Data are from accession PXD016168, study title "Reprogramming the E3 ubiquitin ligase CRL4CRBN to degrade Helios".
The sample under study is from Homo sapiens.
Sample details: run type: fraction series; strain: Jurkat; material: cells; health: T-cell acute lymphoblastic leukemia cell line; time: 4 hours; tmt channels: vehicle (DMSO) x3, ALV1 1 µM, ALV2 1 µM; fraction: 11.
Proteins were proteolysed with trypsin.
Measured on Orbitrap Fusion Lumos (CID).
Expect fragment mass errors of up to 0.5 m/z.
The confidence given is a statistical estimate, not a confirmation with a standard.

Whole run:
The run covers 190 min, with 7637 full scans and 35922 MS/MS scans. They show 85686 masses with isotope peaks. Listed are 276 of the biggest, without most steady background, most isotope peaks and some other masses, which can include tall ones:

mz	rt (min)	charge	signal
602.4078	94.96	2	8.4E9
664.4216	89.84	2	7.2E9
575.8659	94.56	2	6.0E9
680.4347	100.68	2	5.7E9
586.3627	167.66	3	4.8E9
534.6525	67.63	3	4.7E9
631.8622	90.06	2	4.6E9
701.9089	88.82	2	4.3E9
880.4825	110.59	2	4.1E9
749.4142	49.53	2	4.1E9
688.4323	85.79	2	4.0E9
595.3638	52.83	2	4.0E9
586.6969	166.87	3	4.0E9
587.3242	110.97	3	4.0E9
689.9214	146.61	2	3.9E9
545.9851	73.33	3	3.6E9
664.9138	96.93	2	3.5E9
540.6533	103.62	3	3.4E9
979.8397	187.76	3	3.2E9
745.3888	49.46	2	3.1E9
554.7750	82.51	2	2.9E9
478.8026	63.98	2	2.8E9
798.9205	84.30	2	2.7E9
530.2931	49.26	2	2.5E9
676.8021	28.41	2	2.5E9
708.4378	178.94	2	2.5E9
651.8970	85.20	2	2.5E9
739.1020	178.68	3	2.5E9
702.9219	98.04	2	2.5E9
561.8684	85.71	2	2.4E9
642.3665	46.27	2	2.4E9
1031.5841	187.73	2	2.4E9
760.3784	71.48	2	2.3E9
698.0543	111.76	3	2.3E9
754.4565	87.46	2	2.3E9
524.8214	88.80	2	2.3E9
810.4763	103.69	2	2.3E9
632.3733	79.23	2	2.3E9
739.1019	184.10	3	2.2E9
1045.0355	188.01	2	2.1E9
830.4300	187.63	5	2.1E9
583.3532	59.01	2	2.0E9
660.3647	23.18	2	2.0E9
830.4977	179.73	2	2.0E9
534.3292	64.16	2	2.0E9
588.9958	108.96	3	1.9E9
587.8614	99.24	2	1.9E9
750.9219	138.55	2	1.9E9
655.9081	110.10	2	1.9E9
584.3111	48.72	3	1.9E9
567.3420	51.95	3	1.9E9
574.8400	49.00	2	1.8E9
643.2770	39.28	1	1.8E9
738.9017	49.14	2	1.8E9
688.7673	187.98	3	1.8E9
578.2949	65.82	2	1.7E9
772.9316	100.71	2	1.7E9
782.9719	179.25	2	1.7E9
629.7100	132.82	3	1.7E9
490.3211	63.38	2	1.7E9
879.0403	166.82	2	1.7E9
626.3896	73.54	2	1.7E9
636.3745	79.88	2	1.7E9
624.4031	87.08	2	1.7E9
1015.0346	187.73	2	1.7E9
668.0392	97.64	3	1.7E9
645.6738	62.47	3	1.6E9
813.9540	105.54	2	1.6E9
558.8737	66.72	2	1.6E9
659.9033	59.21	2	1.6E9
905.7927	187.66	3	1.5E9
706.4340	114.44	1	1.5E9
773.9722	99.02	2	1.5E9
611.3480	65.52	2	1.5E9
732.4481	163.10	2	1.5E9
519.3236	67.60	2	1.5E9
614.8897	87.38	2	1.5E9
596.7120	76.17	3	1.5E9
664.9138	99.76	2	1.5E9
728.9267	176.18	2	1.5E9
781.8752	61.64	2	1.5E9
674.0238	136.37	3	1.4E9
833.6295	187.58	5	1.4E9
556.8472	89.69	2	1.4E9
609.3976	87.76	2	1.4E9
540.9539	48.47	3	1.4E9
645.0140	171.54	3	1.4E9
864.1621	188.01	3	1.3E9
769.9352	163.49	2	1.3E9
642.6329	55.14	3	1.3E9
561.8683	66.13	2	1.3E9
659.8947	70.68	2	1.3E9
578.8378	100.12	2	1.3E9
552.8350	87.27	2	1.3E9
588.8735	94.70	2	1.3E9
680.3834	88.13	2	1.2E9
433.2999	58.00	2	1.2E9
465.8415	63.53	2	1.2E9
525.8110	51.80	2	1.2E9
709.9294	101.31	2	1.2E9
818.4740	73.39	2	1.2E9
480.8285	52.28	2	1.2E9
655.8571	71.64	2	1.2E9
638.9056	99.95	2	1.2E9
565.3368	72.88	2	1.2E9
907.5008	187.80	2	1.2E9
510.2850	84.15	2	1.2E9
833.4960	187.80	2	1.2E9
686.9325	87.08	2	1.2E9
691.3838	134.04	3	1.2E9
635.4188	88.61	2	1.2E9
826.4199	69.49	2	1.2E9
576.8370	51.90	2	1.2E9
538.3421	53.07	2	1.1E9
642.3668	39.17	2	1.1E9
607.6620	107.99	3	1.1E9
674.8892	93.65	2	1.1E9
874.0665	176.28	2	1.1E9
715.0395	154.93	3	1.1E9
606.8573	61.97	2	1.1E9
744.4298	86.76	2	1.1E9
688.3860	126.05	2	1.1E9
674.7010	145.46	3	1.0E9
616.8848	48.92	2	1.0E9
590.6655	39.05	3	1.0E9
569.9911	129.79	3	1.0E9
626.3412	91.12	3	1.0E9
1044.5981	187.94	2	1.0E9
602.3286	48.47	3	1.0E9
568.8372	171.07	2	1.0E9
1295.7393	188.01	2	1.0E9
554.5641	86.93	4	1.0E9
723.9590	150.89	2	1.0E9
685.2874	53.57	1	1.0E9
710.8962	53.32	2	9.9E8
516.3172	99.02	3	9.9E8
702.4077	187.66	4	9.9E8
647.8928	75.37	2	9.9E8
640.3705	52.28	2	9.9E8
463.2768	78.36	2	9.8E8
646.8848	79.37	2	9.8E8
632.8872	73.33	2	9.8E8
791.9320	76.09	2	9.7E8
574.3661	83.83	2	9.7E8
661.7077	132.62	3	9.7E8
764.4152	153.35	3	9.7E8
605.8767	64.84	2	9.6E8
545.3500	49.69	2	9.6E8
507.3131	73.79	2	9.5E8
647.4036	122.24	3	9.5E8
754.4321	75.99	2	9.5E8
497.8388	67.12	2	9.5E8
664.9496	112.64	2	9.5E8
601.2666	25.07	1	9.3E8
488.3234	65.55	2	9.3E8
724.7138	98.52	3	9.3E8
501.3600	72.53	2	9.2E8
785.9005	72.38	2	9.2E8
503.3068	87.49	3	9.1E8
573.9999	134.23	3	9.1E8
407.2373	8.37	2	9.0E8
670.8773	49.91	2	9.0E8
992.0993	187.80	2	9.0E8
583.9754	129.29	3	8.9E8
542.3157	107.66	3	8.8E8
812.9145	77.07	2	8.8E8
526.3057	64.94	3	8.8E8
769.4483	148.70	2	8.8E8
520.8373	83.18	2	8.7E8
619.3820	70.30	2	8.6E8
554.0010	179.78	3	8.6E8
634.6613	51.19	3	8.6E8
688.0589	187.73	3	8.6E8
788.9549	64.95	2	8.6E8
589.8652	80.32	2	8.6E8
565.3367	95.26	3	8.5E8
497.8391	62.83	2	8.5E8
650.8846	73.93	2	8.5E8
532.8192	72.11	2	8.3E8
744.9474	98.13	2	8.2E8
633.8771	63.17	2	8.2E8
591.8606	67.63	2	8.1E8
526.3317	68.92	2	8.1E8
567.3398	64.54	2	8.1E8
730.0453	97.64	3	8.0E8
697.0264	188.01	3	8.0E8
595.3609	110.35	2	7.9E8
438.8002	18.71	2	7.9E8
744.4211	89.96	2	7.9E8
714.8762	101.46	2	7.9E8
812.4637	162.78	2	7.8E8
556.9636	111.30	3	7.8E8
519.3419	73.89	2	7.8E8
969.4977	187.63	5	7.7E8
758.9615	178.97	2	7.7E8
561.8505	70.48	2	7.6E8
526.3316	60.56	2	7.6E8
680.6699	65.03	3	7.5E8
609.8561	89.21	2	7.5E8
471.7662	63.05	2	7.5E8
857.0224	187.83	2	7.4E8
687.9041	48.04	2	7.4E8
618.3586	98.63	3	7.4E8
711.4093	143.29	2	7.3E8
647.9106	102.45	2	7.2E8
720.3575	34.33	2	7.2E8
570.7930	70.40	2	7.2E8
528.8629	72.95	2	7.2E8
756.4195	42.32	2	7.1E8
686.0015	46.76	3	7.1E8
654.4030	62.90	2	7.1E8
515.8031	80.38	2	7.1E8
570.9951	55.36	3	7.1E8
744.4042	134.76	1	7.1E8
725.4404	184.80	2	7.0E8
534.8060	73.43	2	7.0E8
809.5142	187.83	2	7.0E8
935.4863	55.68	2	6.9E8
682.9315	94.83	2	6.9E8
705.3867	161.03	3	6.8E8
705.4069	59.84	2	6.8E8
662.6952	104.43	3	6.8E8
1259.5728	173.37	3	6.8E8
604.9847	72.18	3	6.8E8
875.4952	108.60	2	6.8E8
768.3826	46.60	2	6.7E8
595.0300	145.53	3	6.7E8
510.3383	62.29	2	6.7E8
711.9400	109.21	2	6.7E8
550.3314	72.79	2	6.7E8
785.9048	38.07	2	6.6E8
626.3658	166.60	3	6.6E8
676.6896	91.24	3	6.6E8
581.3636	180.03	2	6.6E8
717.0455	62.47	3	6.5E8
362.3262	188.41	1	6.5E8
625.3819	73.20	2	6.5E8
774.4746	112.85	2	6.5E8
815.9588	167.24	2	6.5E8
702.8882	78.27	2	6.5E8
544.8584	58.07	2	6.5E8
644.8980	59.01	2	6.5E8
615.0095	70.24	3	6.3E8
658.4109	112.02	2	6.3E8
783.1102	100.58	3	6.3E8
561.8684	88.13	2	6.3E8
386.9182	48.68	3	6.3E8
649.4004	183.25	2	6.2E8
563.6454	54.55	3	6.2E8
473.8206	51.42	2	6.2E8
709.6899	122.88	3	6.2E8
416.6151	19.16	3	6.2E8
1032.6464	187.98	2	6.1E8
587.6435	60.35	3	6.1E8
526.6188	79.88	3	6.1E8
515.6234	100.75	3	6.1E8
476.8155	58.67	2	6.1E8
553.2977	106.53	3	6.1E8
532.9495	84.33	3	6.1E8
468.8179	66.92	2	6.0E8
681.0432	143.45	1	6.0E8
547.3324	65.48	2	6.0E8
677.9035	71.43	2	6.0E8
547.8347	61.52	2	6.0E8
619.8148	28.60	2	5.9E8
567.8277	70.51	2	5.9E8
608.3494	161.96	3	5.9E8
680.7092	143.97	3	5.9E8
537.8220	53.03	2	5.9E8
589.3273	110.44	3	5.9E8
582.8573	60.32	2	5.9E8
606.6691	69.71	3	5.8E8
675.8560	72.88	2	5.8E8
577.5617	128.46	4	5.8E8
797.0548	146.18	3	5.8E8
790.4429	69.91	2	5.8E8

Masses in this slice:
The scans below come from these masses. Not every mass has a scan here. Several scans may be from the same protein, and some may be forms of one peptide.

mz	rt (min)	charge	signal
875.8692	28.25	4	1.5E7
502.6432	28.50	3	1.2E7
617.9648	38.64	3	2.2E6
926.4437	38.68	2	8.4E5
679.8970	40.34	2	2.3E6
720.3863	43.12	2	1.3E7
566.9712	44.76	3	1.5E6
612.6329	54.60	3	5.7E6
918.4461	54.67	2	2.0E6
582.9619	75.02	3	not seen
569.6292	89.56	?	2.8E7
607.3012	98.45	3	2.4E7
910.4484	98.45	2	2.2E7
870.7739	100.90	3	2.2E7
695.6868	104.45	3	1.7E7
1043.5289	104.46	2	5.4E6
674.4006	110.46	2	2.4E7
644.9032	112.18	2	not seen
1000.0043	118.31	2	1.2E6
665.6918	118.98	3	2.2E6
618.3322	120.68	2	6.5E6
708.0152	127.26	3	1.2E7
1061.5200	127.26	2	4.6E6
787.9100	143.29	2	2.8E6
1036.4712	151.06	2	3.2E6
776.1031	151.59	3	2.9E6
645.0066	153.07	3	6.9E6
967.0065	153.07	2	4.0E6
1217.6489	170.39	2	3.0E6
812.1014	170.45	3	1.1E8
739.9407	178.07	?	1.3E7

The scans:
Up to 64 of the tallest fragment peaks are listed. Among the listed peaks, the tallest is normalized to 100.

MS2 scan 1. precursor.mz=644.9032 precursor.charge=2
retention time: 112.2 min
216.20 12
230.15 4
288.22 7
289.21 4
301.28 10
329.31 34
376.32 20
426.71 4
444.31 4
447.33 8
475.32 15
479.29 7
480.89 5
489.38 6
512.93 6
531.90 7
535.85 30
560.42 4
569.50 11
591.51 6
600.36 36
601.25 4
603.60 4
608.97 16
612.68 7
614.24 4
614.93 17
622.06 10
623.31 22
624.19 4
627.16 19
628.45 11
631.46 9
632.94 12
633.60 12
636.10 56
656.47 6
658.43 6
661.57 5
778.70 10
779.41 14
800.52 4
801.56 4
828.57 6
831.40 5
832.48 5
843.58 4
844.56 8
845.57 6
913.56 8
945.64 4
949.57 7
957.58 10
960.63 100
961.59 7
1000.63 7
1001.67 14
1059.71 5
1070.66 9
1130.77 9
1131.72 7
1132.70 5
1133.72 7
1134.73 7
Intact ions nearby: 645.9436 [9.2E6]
Leading candidate: (+229.16)-VDREIAK(+229.16)
Probability: 0.60
Other possibilities: (+229.16)-VERDALK(+229.16) - 0.35
Protein: Nuclear receptor corepressor 1 (NCOR1, O75376) (or a close relative), if the peptide is right
Assignments (first sequence): 301.28 is a1, 329.31 is b1, 376.32 is y1, 444.31 is b2, 447.33 is y2, 480.89 is y6^2, 560.42 is y3, 600.36 is b3, 601.25 is b3 M+1, 636.10 is precursor-18^2, 828.57 is y5-17, 913.56 is b6, 960.63 is y6, 961.59 is y6 M+1

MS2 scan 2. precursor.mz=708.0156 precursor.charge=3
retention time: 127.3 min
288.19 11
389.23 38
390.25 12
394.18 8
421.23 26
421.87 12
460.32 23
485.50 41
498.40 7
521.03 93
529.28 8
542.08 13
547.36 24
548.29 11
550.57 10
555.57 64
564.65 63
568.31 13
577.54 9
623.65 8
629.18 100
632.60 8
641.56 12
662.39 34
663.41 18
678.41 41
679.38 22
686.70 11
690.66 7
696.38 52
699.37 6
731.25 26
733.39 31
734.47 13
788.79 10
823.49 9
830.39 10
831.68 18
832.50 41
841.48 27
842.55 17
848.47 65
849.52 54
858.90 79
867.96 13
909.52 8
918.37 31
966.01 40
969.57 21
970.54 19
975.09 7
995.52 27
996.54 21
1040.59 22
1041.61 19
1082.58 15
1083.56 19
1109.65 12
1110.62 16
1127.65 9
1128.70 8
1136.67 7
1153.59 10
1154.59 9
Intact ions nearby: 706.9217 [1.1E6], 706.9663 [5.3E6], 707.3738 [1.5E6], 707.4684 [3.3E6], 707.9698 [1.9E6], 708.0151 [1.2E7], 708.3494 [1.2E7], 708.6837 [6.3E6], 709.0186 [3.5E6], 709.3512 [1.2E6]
Leading candidate: (+229.16)-YGDLYQASFDADSATLR
Probability: 0.99
Protein: Integrator complex subunit 7 (INTS7, Q9NVH2)
Assignments: 288.19 is y2, 389.23 is y3, 390.25 is y3 M+1, 460.32 is y4, 498.40 is y9^2, 529.28 is y5-18, 542.08 is y10^2, 547.36 is y5, 548.29 is y5 M+1, 555.57 is b8-18^2, 564.65 is b8^2, 568.31 is y11-18^2, 577.54 is y11^2, 641.56 is y12^2, 662.39 is y6, 663.41 is y6 M+1, 678.41 is b4, 679.38 is b4 M+1, 733.39 is y7, 734.47 is y7 M+1, 823.49 is b5-18, 830.39 is y8-18, 841.48 is b5, 842.55 is b5 M+1, 848.47 is y8, 918.37 is b15^2, 969.57 is b6, 995.52 is y9, 996.54 is y9 M+1, 1040.59 is b7, 1082.58 is y10, 1127.65 is b8, 1136.67 is y11-17, 1153.59 is y11, 1154.59 is y11 M+1

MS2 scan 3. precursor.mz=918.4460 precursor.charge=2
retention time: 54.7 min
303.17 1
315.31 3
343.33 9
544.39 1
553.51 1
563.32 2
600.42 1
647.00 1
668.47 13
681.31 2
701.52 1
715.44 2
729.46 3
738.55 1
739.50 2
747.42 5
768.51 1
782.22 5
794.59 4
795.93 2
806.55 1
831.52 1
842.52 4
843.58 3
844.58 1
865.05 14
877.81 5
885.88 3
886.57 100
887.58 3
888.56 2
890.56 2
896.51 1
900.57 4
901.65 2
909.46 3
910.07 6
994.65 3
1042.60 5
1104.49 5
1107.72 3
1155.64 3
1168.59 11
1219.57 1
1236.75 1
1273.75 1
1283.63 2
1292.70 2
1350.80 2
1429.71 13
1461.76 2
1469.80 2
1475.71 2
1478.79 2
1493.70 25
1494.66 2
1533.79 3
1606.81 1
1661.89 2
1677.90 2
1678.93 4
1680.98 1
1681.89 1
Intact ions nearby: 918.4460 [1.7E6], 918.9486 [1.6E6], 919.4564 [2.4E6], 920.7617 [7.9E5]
Leading candidate: (+229.16)-IPIDNM(+15.99)TNEMEQR
Probability: 0.98
Protein: Integrator complex subunit 7 (INTS7, Q9NVH2)
Assignments: 315.31 is a1, 343.33 is b1, 563.32 is y4, 668.47 is b4, 747.42 is y12^2, 909.46 is precursor-18^2, 1168.59 is y9, 1493.70 is y12, 1494.66 is y12 M+1, 1533.79 is b11, 1661.89 is b12

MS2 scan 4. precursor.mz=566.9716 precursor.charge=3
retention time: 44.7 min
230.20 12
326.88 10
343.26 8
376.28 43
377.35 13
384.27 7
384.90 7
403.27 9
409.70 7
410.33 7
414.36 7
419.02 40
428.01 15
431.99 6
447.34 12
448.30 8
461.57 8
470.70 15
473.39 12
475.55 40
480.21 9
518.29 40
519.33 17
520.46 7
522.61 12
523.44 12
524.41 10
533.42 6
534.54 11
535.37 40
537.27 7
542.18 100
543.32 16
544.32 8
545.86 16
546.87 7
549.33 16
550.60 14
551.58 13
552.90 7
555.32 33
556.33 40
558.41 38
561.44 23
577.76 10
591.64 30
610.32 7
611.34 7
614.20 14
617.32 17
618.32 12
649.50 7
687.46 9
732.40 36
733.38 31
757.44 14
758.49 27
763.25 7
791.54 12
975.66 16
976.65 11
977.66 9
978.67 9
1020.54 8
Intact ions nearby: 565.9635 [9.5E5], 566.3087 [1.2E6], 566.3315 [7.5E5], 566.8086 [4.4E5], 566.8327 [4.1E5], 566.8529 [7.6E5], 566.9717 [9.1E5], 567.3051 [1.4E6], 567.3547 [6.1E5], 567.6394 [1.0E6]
Leading candidate: (+229.16)-LHSISSIDVN(+0.98)GGNR
Probability: 0.95
Protein: Low-density lipoprotein receptor (LDLR, P01130)
Assignments: 343.26 is b1, 384.27 is b5^2, 403.27 is y4, 414.36 is y8-18^2, 428.01 is b6^2, 475.55 is b7-18^2, 480.21 is b2, 518.29 is y5, 519.33 is y5 M+1, 542.18 is b8^2, 549.33 is b3-18, 591.64 is b9^2, 610.32 is y12^2, 617.32 is y6, 732.40 is y7, 763.25 is b13^2

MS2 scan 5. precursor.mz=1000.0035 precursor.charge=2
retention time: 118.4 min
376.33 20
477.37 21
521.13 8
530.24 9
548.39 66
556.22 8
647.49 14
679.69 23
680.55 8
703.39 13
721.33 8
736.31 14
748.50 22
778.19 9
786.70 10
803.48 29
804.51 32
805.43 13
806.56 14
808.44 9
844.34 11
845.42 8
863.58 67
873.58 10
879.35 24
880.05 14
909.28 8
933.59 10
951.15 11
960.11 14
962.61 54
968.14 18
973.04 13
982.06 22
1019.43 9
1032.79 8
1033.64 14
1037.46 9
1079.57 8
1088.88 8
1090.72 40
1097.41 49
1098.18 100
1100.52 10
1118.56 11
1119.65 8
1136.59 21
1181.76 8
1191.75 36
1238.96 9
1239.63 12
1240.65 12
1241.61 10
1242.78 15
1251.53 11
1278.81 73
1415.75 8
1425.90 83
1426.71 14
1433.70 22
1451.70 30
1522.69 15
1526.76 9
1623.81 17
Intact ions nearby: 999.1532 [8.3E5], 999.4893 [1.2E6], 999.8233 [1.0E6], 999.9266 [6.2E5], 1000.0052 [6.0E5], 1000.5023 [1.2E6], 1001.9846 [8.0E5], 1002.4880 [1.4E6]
Leading candidate: GENSWFSTQVDTVATK(+229.16)
Probability: 0.99
Protein: Amino acid transporter heavy chain SLC3A2 (SLC3A2, P08195)
Assignments: 376.33 is y1, 477.37 is y2, 548.39 is y3, 556.22 is b5-18, 647.49 is y4, 703.39 is b6-18, 721.33 is b6, 748.50 is y5, 806.56 is y12^2, 808.44 is b7, 863.58 is y6, 909.28 is b8, 962.61 is y7, 1019.43 is b9-18, 1037.46 is b9, 1090.72 is y8, 1118.56 is b10-18, 1119.65 is b10-18 M+1, 1136.59 is b10, 1191.75 is y9, 1251.53 is b11, 1278.81 is y10, 1425.90 is y11, 1426.71 is y11 M+1, 1433.70 is b13-18, 1451.70 is b13, 1522.69 is b14, 1623.81 is b15

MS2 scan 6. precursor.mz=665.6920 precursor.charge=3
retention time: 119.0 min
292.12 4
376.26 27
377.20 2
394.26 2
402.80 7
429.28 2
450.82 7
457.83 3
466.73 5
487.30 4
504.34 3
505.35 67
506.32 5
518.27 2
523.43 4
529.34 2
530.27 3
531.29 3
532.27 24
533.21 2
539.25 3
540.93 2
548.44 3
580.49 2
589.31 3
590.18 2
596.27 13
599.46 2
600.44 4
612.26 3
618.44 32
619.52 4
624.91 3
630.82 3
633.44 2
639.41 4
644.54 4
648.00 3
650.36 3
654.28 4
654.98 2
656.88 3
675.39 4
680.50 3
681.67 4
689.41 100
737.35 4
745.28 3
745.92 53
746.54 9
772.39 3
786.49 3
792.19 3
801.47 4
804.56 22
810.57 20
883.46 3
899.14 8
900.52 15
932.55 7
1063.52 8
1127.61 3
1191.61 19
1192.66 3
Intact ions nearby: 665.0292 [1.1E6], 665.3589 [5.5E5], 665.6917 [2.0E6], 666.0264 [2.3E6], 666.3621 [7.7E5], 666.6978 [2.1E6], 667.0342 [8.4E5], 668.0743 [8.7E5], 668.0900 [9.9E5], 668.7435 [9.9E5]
Leading candidate: (+229.16)-VAEDQQYQWLEK(+229.16)
Probability: 0.99
Protein: Proteasome assembly chaperone 1 (PSMG1, O95456)
Assignments: 376.26 is y1, 377.20 is y1 M+1, 450.82 is b6^2, 487.30 is y2-18, 505.35 is y2, 506.32 is y2 M+1, 529.34 is b3, 532.27 is b7^2, 548.44 is y6^2, 596.27 is b8^2, 600.44 is y3-18, 618.44 is y3, 619.52 is y3 M+1, 689.41 is b9^2, 745.92 is b10^2, 772.39 is b5, 786.49 is y4-18, 804.56 is y4, 810.57 is b11^2, 900.52 is b6, 932.55 is y5, 1063.52 is b7, 1191.61 is b8, 1192.66 is b8 M+1

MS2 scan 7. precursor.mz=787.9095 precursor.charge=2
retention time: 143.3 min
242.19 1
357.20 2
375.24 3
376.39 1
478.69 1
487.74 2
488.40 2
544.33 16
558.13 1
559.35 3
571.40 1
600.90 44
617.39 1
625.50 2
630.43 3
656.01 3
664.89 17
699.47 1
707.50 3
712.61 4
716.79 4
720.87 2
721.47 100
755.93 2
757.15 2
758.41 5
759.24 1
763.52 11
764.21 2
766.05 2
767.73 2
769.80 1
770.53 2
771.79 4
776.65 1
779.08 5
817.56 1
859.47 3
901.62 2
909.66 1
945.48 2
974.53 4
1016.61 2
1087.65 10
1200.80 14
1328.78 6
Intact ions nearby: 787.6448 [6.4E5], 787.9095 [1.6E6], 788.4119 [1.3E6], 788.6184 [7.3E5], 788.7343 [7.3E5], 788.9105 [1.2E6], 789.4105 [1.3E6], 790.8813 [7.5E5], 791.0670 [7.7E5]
Leading candidate: (+229.16)-DDVAQTDLLQID
Probability: 0.99
Protein: Amino acid transporter heavy chain SLC3A2 (SLC3A2, P08195)
Assignments: 375.24 is y3, 376.39 is y3 M+1, 559.35 is b3, 630.43 is b4, 758.41 is b5, 759.24 is b5 M+1, 779.08 is precursor-18^2, 859.47 is b6, 974.53 is b7, 1016.61 is y9, 1087.65 is b8, 1200.80 is b9, 1328.78 is b10

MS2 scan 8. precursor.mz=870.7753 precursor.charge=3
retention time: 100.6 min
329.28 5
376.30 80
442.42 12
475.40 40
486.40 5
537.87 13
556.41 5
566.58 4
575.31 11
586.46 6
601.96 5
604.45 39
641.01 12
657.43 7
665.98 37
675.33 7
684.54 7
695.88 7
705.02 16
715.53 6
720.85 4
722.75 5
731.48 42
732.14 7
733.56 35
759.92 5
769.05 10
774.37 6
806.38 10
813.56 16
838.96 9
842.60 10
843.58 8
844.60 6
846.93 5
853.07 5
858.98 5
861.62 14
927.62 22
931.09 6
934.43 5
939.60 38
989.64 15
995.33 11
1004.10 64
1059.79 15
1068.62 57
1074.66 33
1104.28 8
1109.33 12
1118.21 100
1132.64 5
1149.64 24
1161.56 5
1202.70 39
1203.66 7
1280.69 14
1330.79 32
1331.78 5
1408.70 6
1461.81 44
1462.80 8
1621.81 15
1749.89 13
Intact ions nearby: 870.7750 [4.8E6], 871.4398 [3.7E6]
Leading candidate: (+229.16)-VINQENFQQMC(+57.02)QQEEVK(+229.16)
Probability: 0.99
Protein: Exportin-4 (XPO4, Q9C0E2)
Assignments: 329.28 is b1, 376.30 is y1, 442.42 is b2, 475.40 is y2, 537.87 is b7^2, 556.41 is b3, 575.31 is y7^2, 586.46 is y3-18, 601.96 is b8^2, 604.45 is y3, 641.01 is y8^2, 665.98 is b9^2, 684.54 is b4, 695.88 is y9-18^2, 705.02 is y9^2, 715.53 is y4-18, 731.48 is b10^2, 733.56 is y4, 759.92 is y10-18^2, 769.05 is y10^2, 813.56 is b5, 842.60 is y11^2, 861.62 is y5, 927.62 is b6, 939.60 is b13^2, 989.64 is y6, 995.33 is b14-18^2, 1004.10 is b14^2, 1059.79 is b15-18^2, 1068.62 is b15^2, 1074.66 is b7, 1109.33 is b16-18^2, 1118.21 is b16^2, 1149.64 is y7, 1202.70 is b8, 1203.66 is b8 M+1, 1280.69 is y8, 1330.79 is b9, 1331.78 is b9 M+1, 1408.70 is y9, 1461.81 is b10, 1462.80 is b10 M+1, 1621.81 is b11, 1749.89 is b12

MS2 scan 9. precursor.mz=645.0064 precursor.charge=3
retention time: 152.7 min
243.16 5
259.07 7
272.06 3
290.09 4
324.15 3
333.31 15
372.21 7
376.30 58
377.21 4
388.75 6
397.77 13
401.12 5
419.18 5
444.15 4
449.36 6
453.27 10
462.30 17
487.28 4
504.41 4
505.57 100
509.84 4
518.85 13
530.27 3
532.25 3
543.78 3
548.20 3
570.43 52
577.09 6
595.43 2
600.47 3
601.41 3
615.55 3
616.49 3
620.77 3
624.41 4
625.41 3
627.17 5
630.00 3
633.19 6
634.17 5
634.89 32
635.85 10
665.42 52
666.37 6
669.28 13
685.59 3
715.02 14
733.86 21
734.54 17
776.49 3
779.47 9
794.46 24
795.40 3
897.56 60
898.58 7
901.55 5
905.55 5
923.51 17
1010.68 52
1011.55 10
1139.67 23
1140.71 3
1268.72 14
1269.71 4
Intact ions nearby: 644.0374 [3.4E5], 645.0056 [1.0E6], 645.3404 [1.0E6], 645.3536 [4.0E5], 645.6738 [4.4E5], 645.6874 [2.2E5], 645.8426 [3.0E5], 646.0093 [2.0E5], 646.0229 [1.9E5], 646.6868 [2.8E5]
Leading candidate: (+229.16)-LYDLYIEEC(+57.02)EK(+229.16)
Probability: 0.99
Protein: Transcription factor SPT20 homolog (SUPT20H, Q8NEM7)
Assignments: 333.31 is y3^2, 376.30 is y1, 377.21 is y1 M+1, 397.77 is y4^2, 449.36 is b5^2, 453.27 is y5-18^2, 462.30 is y5^2, 487.28 is y2-18, 505.57 is y2 or b6^2, 509.84 is y6-18^2, 518.85 is y6^2, 570.43 is b7^2, 600.47 is y7^2, 634.89 is b8^2, 665.42 is y3, 666.37 is y3 M+1, 715.02 is b9^2, 734.54 is b4, 776.49 is y4-18, 779.47 is b10^2, 794.46 is y4, 795.40 is y4 M+1, 897.56 is b5, 898.58 is b5 M+1, 923.51 is y5, 1010.68 is b6, 1011.55 is b6 M+1, 1139.67 is b7, 1140.71 is b7 M+1, 1268.72 is b8, 1269.71 is b8 M+1

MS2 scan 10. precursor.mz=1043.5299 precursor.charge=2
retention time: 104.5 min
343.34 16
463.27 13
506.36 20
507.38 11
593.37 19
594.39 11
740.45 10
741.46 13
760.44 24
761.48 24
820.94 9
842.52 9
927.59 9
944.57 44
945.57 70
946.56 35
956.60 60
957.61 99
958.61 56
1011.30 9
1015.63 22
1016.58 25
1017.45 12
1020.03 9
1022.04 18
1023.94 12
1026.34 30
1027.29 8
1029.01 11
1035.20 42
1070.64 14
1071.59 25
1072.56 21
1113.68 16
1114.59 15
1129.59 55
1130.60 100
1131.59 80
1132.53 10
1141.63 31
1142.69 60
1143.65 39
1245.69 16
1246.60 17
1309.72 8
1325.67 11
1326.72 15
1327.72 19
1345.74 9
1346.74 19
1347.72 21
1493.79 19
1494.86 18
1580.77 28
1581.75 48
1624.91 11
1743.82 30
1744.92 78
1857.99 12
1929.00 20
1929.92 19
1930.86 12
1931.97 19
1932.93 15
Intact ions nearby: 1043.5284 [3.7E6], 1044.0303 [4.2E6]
Leading candidate: (+229.16)-IYSFTDN(+0.98)APSPSIGGSSR
Probability: 0.85
Other possibilities: (+229.16)-IYSFTDNAPSPSIGGSSR at M+1 - 0.05
Protein: Zinc finger protein 609 (ZNF609, O15014)
Assignments (first sequence): 343.34 is b1, 463.27 is y5, 506.36 is b2, 593.37 is b3, 740.45 is b4, 760.44 is y8, 927.59 is y10-17, 944.57 is y10, 956.60 is b6, 1015.63 is y11, 1071.59 is b7, 1072.56 is b7 M+1, 1113.68 is y12-17, 1130.60 is y12, 1131.59 is y12 M+1, 1142.69 is b8, 1143.65 is b8 M+1, 1245.69 is y13, 1309.72 is b10-17, 1326.72 is b10, 1346.74 is y14, 1493.79 is y15, 1494.86 is y15 M+1, 1580.77 is y16, 1743.82 is y17

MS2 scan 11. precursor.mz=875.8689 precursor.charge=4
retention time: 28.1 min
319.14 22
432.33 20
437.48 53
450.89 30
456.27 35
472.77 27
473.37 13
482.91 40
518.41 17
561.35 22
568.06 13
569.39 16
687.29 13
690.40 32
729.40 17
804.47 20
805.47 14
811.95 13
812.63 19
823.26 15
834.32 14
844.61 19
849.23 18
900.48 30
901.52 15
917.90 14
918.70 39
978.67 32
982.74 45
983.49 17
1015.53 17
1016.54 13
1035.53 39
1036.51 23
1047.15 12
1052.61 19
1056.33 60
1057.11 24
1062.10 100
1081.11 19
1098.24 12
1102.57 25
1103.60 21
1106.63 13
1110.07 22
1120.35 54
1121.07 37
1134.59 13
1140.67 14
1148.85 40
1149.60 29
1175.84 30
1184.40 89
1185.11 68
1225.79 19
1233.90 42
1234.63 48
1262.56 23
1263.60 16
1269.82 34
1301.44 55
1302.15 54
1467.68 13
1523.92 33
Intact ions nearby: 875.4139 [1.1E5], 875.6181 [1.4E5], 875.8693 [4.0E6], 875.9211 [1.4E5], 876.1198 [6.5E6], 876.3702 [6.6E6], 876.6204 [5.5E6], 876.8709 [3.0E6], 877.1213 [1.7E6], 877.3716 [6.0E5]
Leading candidate: (+229.16)-SDEENC(+57.02)AVATC(+57.02)RPDEFQC(+57.02)SDGNC(+57.02)IHGSR
Probability: 0.99
Protein: Low-density lipoprotein receptor (LDLR, P01130)
Assignments: 319.14 is y3, 432.33 is b2, 450.89 is y8^2, 456.27 is y4, 518.41 is b7^2, 561.35 is b3, 568.06 is b8^2, 569.39 is y5, 690.40 is b4, 729.40 is y6, 804.47 is b5, 805.47 is b5 M+1, 811.95 is b12^2, 834.32 is y14^2, 900.48 is y8, 901.52 is y8 M+1, 917.90 is b14^2, 982.74 is b15^2, 1015.53 is y9, 1016.54 is y9 M+1, 1035.53 is b7, 1036.51 is b7 M+1, 1047.15 is b16-18^2, 1056.33 is b16^2, 1098.24 is y18^2, 1102.57 is y10, 1103.60 is y10 M+1, 1106.63 is a8, 1120.35 is b17^2, 1134.59 is b8, 1148.85 is y19^2, 1184.40 is y20^2, 1233.90 is y21^2, 1234.63 is b19-18^2, 1262.56 is y11, 1263.60 is y11 M+1, 1301.44 is b20^2

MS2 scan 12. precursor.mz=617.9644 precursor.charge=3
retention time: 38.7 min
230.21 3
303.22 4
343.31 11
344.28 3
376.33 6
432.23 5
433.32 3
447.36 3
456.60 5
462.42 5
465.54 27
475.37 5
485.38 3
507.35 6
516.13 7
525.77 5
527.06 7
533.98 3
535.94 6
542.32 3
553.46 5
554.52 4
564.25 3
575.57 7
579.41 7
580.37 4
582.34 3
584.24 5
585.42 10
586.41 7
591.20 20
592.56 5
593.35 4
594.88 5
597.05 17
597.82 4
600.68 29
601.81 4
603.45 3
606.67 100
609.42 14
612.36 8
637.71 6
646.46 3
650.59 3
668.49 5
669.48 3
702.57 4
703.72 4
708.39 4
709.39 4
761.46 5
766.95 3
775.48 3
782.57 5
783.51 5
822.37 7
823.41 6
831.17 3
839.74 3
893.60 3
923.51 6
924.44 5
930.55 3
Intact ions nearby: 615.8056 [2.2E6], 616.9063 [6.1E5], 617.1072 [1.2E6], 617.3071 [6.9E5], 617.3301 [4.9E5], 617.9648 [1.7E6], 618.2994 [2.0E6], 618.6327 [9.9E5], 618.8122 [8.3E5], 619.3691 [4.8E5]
Relative to scan 3, the neutral mass is about 15.99 Da heavier. The peaks in common include scan 3's b1 and b4. Shifted by that mass: that scan's y4 to 579.41.
Leading candidate: (+229.16)-IPIDNM(+15.99)TNEM(+15.99)EQR
Probability: 0.99
Protein: Integrator complex subunit 7 (INTS7, Q9NVH2)
Assignments: 303.22 is y2, 343.31 is b1, 432.23 is y3, 465.54 is b6^2, 553.46 is b3, 579.41 is y4, 668.49 is b4, 708.39 is y5, 782.57 is b5, 822.37 is y6, 923.51 is y7

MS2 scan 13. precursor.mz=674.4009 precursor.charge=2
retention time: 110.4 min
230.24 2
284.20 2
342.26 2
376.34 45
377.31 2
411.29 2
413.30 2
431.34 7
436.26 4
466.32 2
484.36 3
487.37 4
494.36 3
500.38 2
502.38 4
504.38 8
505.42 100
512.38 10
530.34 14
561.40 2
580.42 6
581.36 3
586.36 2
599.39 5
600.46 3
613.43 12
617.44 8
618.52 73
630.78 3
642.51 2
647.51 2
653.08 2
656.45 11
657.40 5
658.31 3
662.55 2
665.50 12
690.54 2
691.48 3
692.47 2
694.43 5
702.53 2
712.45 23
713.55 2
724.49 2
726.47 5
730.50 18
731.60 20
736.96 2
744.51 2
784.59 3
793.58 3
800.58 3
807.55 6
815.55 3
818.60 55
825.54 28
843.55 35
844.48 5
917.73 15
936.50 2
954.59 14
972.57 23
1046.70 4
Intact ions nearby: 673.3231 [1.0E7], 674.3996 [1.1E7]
Leading candidate: TSLEVSLLEK(+229.16)
Probability: 0.99
Protein: Proteasome assembly chaperone 1 (PSMG1, O95456)
Assignments: 284.20 is b3-18, 376.34 is y1, 377.31 is y1 M+1, 413.30 is b4-18, 431.34 is b4, 487.37 is y2-18, 502.38 is a5, 505.42 is y2, 512.38 is b5-18, 530.34 is b5, 580.42 is y8^2, 599.39 is b6-18, 617.44 is b6, 618.52 is y3, 665.50 is precursor-18^2, 712.45 is b7-18, 730.50 is b7, 731.60 is y4, 800.58 is y5-18, 815.55 is a8, 818.60 is y5, 825.54 is b8-18, 843.55 is b8, 844.48 is b8 M+1, 917.73 is y6, 954.59 is b9-18, 972.57 is b9, 1046.70 is y7

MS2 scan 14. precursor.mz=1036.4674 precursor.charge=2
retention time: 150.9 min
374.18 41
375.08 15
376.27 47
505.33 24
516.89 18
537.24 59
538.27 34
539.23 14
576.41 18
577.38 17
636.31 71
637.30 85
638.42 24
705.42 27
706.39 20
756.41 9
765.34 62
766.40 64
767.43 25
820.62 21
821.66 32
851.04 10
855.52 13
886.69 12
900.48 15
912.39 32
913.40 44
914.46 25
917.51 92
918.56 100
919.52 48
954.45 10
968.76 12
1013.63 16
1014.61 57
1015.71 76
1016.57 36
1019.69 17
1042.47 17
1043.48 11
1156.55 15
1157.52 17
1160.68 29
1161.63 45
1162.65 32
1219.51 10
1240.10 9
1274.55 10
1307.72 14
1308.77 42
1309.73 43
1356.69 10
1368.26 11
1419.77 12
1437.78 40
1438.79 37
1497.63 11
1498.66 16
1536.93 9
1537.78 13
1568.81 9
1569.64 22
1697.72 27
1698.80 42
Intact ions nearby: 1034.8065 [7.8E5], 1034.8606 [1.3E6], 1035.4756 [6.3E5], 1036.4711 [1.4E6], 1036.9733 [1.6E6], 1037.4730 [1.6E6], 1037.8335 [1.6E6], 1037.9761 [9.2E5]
Leading candidate: not identified

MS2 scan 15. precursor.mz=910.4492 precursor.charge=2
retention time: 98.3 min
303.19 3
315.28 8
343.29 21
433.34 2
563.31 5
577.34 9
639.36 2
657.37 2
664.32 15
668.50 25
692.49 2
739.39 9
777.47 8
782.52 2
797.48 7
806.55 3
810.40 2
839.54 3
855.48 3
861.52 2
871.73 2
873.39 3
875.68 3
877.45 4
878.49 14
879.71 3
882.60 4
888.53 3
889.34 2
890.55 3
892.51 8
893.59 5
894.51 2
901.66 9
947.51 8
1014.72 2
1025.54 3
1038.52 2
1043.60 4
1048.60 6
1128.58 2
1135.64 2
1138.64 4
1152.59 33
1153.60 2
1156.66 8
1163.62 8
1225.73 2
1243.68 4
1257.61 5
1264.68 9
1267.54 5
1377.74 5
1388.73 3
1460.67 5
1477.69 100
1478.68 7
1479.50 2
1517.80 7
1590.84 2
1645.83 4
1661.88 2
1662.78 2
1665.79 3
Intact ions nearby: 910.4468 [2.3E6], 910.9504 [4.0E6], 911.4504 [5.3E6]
Against scan 3, this peptide measures about 15.99 Da lighter. Shared peaks include scan 3's b1, b4 and y4. Shifted by that mass, divided by the ion's charge: scan 3's b11 to 1517.80, b12 to 1645.83, y9 to 1152.59, y12 to 1477.69, y12^2 to 739.39.
Leading candidate: (+229.16)-IPIDNMTNEMEQR
Probability: 0.99
Protein: Integrator complex subunit 7 (INTS7, Q9NVH2)
Assignments: 303.19 is y2, 315.28 is a1, 343.29 is b1, 563.31 is y4, 668.50 is b4, 692.49 is y5, 739.39 is y12^2, 782.52 is b5, 901.66 is precursor-18^2, 1014.72 is b7, 1038.52 is y8, 1128.58 is b8, 1152.59 is y9, 1153.60 is y9 M+1, 1257.61 is b9, 1267.54 is y10, 1388.73 is b10, 1460.67 is y12-17, 1477.69 is y12, 1478.68 is y12 M+1, 1517.80 is b11, 1645.83 is b12

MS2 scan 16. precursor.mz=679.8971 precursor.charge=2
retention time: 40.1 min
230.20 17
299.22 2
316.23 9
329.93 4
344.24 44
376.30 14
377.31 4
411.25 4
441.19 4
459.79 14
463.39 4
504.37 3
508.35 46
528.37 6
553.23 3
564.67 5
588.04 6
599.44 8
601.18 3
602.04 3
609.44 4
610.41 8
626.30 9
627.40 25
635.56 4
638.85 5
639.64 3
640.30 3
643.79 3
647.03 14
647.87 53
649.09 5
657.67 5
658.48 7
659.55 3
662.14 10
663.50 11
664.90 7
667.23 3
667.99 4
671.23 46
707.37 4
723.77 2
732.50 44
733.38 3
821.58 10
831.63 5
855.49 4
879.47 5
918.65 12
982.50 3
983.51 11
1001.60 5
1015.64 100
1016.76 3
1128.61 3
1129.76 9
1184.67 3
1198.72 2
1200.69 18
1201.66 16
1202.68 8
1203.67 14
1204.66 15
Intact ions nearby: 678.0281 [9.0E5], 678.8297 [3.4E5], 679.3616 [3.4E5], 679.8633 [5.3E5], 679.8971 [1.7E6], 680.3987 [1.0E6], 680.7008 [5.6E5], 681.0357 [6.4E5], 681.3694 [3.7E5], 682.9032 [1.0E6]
Leading candidate: (+229.16)-NPSVPMQK(+229.16)
Probability: 0.99
Protein: Glycylpeptide N-tetradecanoyltransferase 2 (NMT2, O60551)
Assignments: 316.23 is a1, 344.24 is b1, 376.30 is y1, 377.31 is y1 M+1, 441.19 is b2, 459.79 is y6^2, 504.37 is y2, 508.35 is y7^2, 528.37 is b3, 599.44 is a4, 609.44 is b4-18, 610.41 is b4-17, 627.40 is b4, 671.23 is precursor-18^2, 707.37 is b5-17, 732.50 is y4, 733.38 is y4 M+1, 831.63 is y5, 855.49 is b6, 918.65 is y6, 983.51 is b7, 1015.64 is y7, 1016.76 is y7 M+1

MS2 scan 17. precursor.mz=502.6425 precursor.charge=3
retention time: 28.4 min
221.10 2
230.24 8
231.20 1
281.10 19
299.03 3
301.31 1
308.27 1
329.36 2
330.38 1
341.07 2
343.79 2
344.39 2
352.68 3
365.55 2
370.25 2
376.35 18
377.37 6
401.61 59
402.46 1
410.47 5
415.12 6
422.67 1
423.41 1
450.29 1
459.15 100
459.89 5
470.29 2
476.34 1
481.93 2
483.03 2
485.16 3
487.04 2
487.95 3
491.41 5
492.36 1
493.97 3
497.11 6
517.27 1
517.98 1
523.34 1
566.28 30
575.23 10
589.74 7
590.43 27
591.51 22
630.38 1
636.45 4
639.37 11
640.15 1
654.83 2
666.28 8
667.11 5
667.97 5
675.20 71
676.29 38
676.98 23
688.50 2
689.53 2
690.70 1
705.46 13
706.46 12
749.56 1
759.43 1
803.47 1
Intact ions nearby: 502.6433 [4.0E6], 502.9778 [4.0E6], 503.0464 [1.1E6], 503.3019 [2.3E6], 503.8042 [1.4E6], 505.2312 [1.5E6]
Leading candidate: (+229.16)-VK(+229.16)DDVDK(+229.16)
Probability: 0.99
Protein: ORC ubiquitin ligase 1 (OBI1, Q5W0B1)
Assignments: 329.36 is b1, 376.35 is y1, 377.37 is y1 M+1, 401.61 is b3^2, 459.15 is b4^2, 491.41 is y2, 492.36 is y2 M+1, 566.28 is b6^2, 589.74 is y6^2, 590.43 is y3, 705.46 is y4

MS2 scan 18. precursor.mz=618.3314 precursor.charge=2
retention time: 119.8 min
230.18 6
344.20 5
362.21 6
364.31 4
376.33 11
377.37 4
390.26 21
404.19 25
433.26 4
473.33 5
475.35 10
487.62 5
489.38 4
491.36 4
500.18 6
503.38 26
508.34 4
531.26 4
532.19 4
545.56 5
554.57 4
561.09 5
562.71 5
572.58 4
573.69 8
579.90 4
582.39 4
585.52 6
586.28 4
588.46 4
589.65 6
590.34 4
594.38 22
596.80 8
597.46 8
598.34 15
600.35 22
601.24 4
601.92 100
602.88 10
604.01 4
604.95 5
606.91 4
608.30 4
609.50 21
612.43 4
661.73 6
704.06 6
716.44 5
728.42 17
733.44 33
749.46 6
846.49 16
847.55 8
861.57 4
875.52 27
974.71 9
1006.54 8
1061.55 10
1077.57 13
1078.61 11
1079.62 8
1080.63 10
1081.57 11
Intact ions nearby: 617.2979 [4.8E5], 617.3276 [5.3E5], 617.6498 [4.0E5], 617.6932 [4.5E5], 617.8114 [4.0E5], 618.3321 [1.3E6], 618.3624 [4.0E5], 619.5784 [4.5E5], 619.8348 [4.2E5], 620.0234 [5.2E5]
Leading candidate: (+229.16)-C(+57.02)IPQFWR
Probability: 0.98
Protein: Low-density lipoprotein receptor (LDLR, P01130)
Assignments: 344.20 is y2-17, 362.21 is a1, 390.26 is b1, 475.35 is a2, 491.36 is y3-17, 503.38 is b2, 508.34 is y3, 582.39 is b3-18, 600.35 is b3, 601.24 is b3 M+1, 609.50 is precursor-18^2, 716.44 is y5-17, 728.42 is b4, 733.44 is y5, 846.49 is y6, 875.52 is b5, 1061.55 is b6

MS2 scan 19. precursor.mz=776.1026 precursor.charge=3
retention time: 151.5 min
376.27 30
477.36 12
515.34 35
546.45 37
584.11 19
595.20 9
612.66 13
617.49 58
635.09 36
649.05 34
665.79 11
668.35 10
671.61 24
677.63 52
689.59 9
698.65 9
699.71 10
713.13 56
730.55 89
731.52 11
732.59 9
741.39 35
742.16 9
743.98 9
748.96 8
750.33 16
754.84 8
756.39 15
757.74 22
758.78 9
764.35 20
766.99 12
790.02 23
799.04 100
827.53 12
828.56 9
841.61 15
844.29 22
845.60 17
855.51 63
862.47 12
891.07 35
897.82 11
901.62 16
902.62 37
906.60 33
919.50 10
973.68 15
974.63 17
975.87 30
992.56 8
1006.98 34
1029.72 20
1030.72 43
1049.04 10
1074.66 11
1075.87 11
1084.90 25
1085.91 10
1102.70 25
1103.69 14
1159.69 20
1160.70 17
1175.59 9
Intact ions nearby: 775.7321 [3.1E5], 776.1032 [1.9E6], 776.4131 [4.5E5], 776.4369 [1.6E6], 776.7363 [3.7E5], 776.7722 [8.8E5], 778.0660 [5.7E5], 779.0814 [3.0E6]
Leading candidate: (+229.16)-IGDLQAFQGHGAGN(+0.98)LAGLK(+229.16)
Probability: 0.99
Protein: Amino acid transporter heavy chain SLC3A2 (SLC3A2, P08195)
Assignments: 376.27 is y1, 515.34 is b3, 546.45 is y3, 617.49 is y4, 649.05 is b10^2, 677.63 is b11^2, 713.13 is b12^2, 730.55 is y5, 731.52 is y5 M+1, 741.39 is b13^2, 790.02 is b14-18^2, 799.04 is b14^2, 827.53 is b6, 845.60 is y6, 855.51 is b15^2, 891.07 is b16^2, 902.62 is y7, 906.60 is y16^2, 919.50 is b17^2, 973.68 is y8, 974.63 is b7, 975.87 is b18^2, 992.56 is y18^2, 1030.72 is y9, 1074.66 is a8, 1102.70 is b8, 1103.69 is b8 M+1, 1159.69 is b9, 1160.70 is b9 M+1

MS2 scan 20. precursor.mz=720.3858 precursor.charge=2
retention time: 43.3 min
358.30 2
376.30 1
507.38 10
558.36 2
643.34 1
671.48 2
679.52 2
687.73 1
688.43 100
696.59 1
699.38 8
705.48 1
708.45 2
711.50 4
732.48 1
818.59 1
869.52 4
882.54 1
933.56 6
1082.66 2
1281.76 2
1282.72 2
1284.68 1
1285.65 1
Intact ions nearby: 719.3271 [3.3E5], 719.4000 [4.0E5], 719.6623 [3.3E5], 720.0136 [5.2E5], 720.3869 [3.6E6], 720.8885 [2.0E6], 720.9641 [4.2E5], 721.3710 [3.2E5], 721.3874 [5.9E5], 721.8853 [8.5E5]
Leading candidate: (+229.16)-QAEIM(+15.99)DMK(+229.16)
Probability: 0.90
Protein: Charged multivesicular body protein 2a (CHMP2A, O43633)
Assignments: 376.30 is y1, 507.38 is y2, 558.36 is b3, 671.48 is b4, 711.50 is precursor-18^2, 933.56 is b6

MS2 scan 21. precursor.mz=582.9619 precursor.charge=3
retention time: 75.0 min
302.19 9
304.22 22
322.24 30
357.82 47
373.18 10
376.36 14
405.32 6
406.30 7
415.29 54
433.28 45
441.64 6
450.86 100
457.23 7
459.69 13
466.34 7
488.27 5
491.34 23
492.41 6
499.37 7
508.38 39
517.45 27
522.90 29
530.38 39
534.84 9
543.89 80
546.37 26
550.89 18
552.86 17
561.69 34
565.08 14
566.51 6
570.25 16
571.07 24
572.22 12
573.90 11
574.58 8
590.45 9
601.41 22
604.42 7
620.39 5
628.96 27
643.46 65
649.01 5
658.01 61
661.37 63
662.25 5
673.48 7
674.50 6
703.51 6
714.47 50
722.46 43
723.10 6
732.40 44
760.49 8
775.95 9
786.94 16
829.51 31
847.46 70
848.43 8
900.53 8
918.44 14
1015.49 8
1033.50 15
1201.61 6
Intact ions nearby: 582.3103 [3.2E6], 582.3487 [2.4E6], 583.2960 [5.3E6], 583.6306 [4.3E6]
Leading candidate: (+229.16)-AASALADADADLEER
Probability: 0.99
Protein: Charged multivesicular body protein 2a (CHMP2A, O43633)
Assignments: 304.22 is y2, 322.24 is b5^2 or y5-18^2, 406.30 is b7-18^2, 415.29 is b7^2, 433.28 is y3, 450.86 is b8^2, 459.69 is y8^2, 499.37 is b9-18^2, 508.38 is b9^2, 517.45 is y9^2, 530.38 is b4, 534.84 is b10-18^2, 543.89 is b10^2, 546.37 is y4, 552.86 is y10^2, 601.41 is b11^2, 643.46 is b5, 649.01 is b12-18^2, 658.01 is b12^2, 661.37 is y5, 662.25 is y5 M+1, 714.47 is b6, 722.46 is b13^2, 732.40 is y6, 786.94 is b14^2, 829.51 is b7, 847.46 is y7, 848.43 is y7 M+1, 900.53 is b8, 918.44 is y8, 1015.49 is b9 or y9-18, 1033.50 is y9, 1201.61 is b11

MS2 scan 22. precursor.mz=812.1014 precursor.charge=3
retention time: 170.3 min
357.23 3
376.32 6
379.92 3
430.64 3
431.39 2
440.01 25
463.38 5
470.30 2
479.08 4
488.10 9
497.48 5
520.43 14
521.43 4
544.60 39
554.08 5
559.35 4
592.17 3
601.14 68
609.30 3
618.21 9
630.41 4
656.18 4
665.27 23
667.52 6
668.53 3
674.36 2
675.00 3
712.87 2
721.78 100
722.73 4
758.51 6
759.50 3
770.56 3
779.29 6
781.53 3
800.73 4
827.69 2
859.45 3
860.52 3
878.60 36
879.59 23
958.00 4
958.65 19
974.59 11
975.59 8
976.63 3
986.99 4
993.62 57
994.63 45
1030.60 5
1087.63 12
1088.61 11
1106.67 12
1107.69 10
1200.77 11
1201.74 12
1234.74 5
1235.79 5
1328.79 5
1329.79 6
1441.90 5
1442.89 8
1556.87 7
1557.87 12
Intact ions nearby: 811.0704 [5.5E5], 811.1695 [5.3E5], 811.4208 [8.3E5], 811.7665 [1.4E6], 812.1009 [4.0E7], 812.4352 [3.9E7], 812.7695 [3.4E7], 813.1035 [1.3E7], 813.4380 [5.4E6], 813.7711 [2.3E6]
Relative to scan 7, the neutral mass is about 859.48 Da heavier. Shared peaks include scan 7's b3, b4, b5, b6, b7, b8, b9 and b10. Moved by the same mass: that scan's y3 to 1234.74 (y9 here).
Leading candidate: (+229.16)-DDVAQTDLLQIDPNFGSK(+229.16)
Probability: 0.99
Protein: Amino acid transporter heavy chain SLC3A2 (SLC3A2, P08195)
Assignments: 376.32 is y1, 440.01 is y6^2, 463.38 is y2, 497.48 is y7^2, 520.43 is y3, 521.43 is y3 M+1, 544.60 is b8^2, 554.08 is y8^2, 559.35 is b3, 601.14 is b9^2, 618.21 is y9^2, 630.41 is b4, 665.27 is b10^2, 667.52 is y4, 668.53 is y4 M+1, 721.78 is b11^2, 758.51 is b5, 759.50 is b5 M+1, 781.53 is y5, 827.69 is b13^2, 859.45 is b6, 860.52 is y6-18, 878.60 is y6, 879.59 is y6 M+1, 958.00 is b15^2, 974.59 is b7, 993.62 is y7, 994.63 is y7 M+1, 1087.63 is b8, 1106.67 is y8, 1107.69 is y8 M+1, 1200.77 is b9, 1234.74 is y9, 1328.79 is b10, 1329.79 is y10-18, 1441.90 is b11, 1442.89 is y11-18, 1556.87 is b12, 1557.87 is y12-18

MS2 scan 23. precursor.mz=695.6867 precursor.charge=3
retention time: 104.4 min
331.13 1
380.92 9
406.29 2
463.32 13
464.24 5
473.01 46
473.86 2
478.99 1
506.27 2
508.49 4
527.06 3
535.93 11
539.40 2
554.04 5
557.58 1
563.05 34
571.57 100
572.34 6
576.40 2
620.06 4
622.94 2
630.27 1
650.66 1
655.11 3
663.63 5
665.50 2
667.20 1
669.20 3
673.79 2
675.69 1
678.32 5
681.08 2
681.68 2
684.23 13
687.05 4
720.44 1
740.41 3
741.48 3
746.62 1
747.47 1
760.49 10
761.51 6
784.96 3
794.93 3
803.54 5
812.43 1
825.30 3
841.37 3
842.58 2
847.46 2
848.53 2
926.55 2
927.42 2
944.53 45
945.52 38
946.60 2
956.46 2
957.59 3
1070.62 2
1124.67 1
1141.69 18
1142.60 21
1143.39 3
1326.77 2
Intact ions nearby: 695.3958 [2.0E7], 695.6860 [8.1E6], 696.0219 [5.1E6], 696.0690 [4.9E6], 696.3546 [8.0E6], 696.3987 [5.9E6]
Against scan 10, the neutral mass is about 1.01 Da lighter. Recurring here: that scan's b4, y5, y8 and y10.
Leading candidate: (+229.16)-IYSFTDNAPSPSIGGSSR
Probability: 0.99
Protein: Zinc finger protein 609 (ZNF609, O15014)
Assignments: 380.92 is y8^2, 406.29 is y4, 463.32 is y5, 464.24 is y5 M+1, 473.01 is y10^2, 508.49 is y11^2, 535.93 is b7^2, 571.57 is b8^2, 620.06 is b9^2, 740.41 is b4, 760.49 is y8, 847.46 is y9, 944.53 is y10, 1141.69 is b8

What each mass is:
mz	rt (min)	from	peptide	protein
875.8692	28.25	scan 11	(+229.16)-SDEENC(+57.02)AVATC(+57.02)RPDEFQC(+57.02)SDGNC(+57.02)IHGSR	LDLR
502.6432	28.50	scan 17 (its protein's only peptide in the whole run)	(+229.16)-VK(+229.16)DDVDK(+229.16)	OBI1 (rests on one peptide)
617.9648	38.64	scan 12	(+229.16)-IPIDNM(+15.99)TNEM(+15.99)EQR	INTS7
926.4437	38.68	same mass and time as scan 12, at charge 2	(+229.16)-IPIDNM(+15.99)TNEM(+15.99)EQR	INTS7
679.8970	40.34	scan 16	(+229.16)-NPSVPMQK(+229.16)	NMT2
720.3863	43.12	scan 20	(+229.16)-QAEIM(+15.99)DMK(+229.16)	CHMP2A
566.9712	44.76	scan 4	(+229.16)-LHSISSIDVN(+0.98)GGNR	LDLR
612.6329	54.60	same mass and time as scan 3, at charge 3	(+229.16)-IPIDNM(+15.99)TNEMEQR	INTS7
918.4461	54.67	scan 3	(+229.16)-IPIDNM(+15.99)TNEMEQR	INTS7
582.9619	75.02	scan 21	(+229.16)-AASALADADADLEER	CHMP2A
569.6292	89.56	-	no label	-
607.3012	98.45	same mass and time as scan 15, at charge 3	(+229.16)-IPIDNMTNEMEQR	INTS7
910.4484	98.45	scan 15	(+229.16)-IPIDNMTNEMEQR	INTS7
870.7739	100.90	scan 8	(+229.16)-VINQENFQQMC(+57.02)QQEEVK(+229.16)	XPO4
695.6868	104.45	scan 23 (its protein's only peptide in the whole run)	(+229.16)-IYSFTDNAPSPSIGGSSR	ZNF609 (rests on one peptide)
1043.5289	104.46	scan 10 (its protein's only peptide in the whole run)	(+229.16)-IYSFTDN(+0.98)APSPSIGGSSR	ZNF609 (rests on one peptide)
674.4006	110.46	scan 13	TSLEVSLLEK(+229.16)	PSMG1
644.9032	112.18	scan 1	(+229.16)-VDREIAK(+229.16) (uncertain)	NCOR1 (or a close relative), if the peptide is right
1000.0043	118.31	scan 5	GENSWFSTQVDTVATK(+229.16)	SLC3A2
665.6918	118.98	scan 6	(+229.16)-VAEDQQYQWLEK(+229.16)	PSMG1
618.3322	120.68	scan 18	(+229.16)-C(+57.02)IPQFWR	LDLR
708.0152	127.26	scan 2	(+229.16)-YGDLYQASFDADSATLR	INTS7
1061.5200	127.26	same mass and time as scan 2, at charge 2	(+229.16)-YGDLYQASFDADSATLR	INTS7
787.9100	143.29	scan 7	(+229.16)-DDVAQTDLLQID	SLC3A2
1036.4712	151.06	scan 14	no label	-
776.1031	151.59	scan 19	(+229.16)-IGDLQAFQGHGAGN(+0.98)LAGLK(+229.16)	SLC3A2
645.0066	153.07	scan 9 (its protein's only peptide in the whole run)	(+229.16)-LYDLYIEEC(+57.02)EK(+229.16)	SUPT20H (rests on one peptide)
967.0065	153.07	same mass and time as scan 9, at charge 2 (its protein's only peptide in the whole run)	(+229.16)-LYDLYIEEC(+57.02)EK(+229.16)	SUPT20H (rests on one peptide)
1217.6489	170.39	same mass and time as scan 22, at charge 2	(+229.16)-DDVAQTDLLQIDPNFGSK(+229.16)	SLC3A2
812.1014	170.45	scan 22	(+229.16)-DDVAQTDLLQIDPNFGSK(+229.16)	SLC3A2
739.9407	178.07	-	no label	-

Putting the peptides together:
- Scans 2, 3, 12 and 15: 2 peptides of Integrator complex subunit 7 (INTS7, Q9NVH2). These scans cover residues 685-701 and 868-880 of its 962 residues.
- Scans 4, 11 and 18: 3 peptides of Low-density lipoprotein receptor (LDLR, P01130). These scans cover residues 82-88, 226-253 and 582-595 of its 860 residues.
- Scans 5, 7, 19 and 22: 4 peptides of Amino acid transporter heavy chain SLC3A2 (SLC3A2, P08195). These scans cover residues 227-245, 270-287 and 314-329 of its 630 residues.
- Scans 6 and 13: 2 peptides of Proteasome assembly chaperone 1 (PSMG1, O95456). These scans cover residues 56-65 and 141-152 of its 288 residues.
- Scans 20 and 21: 2 peptides of Charged multivesicular body protein 2a (CHMP2A, O43633). These scans cover residues 132-139 and 201-215 of its 222 residues.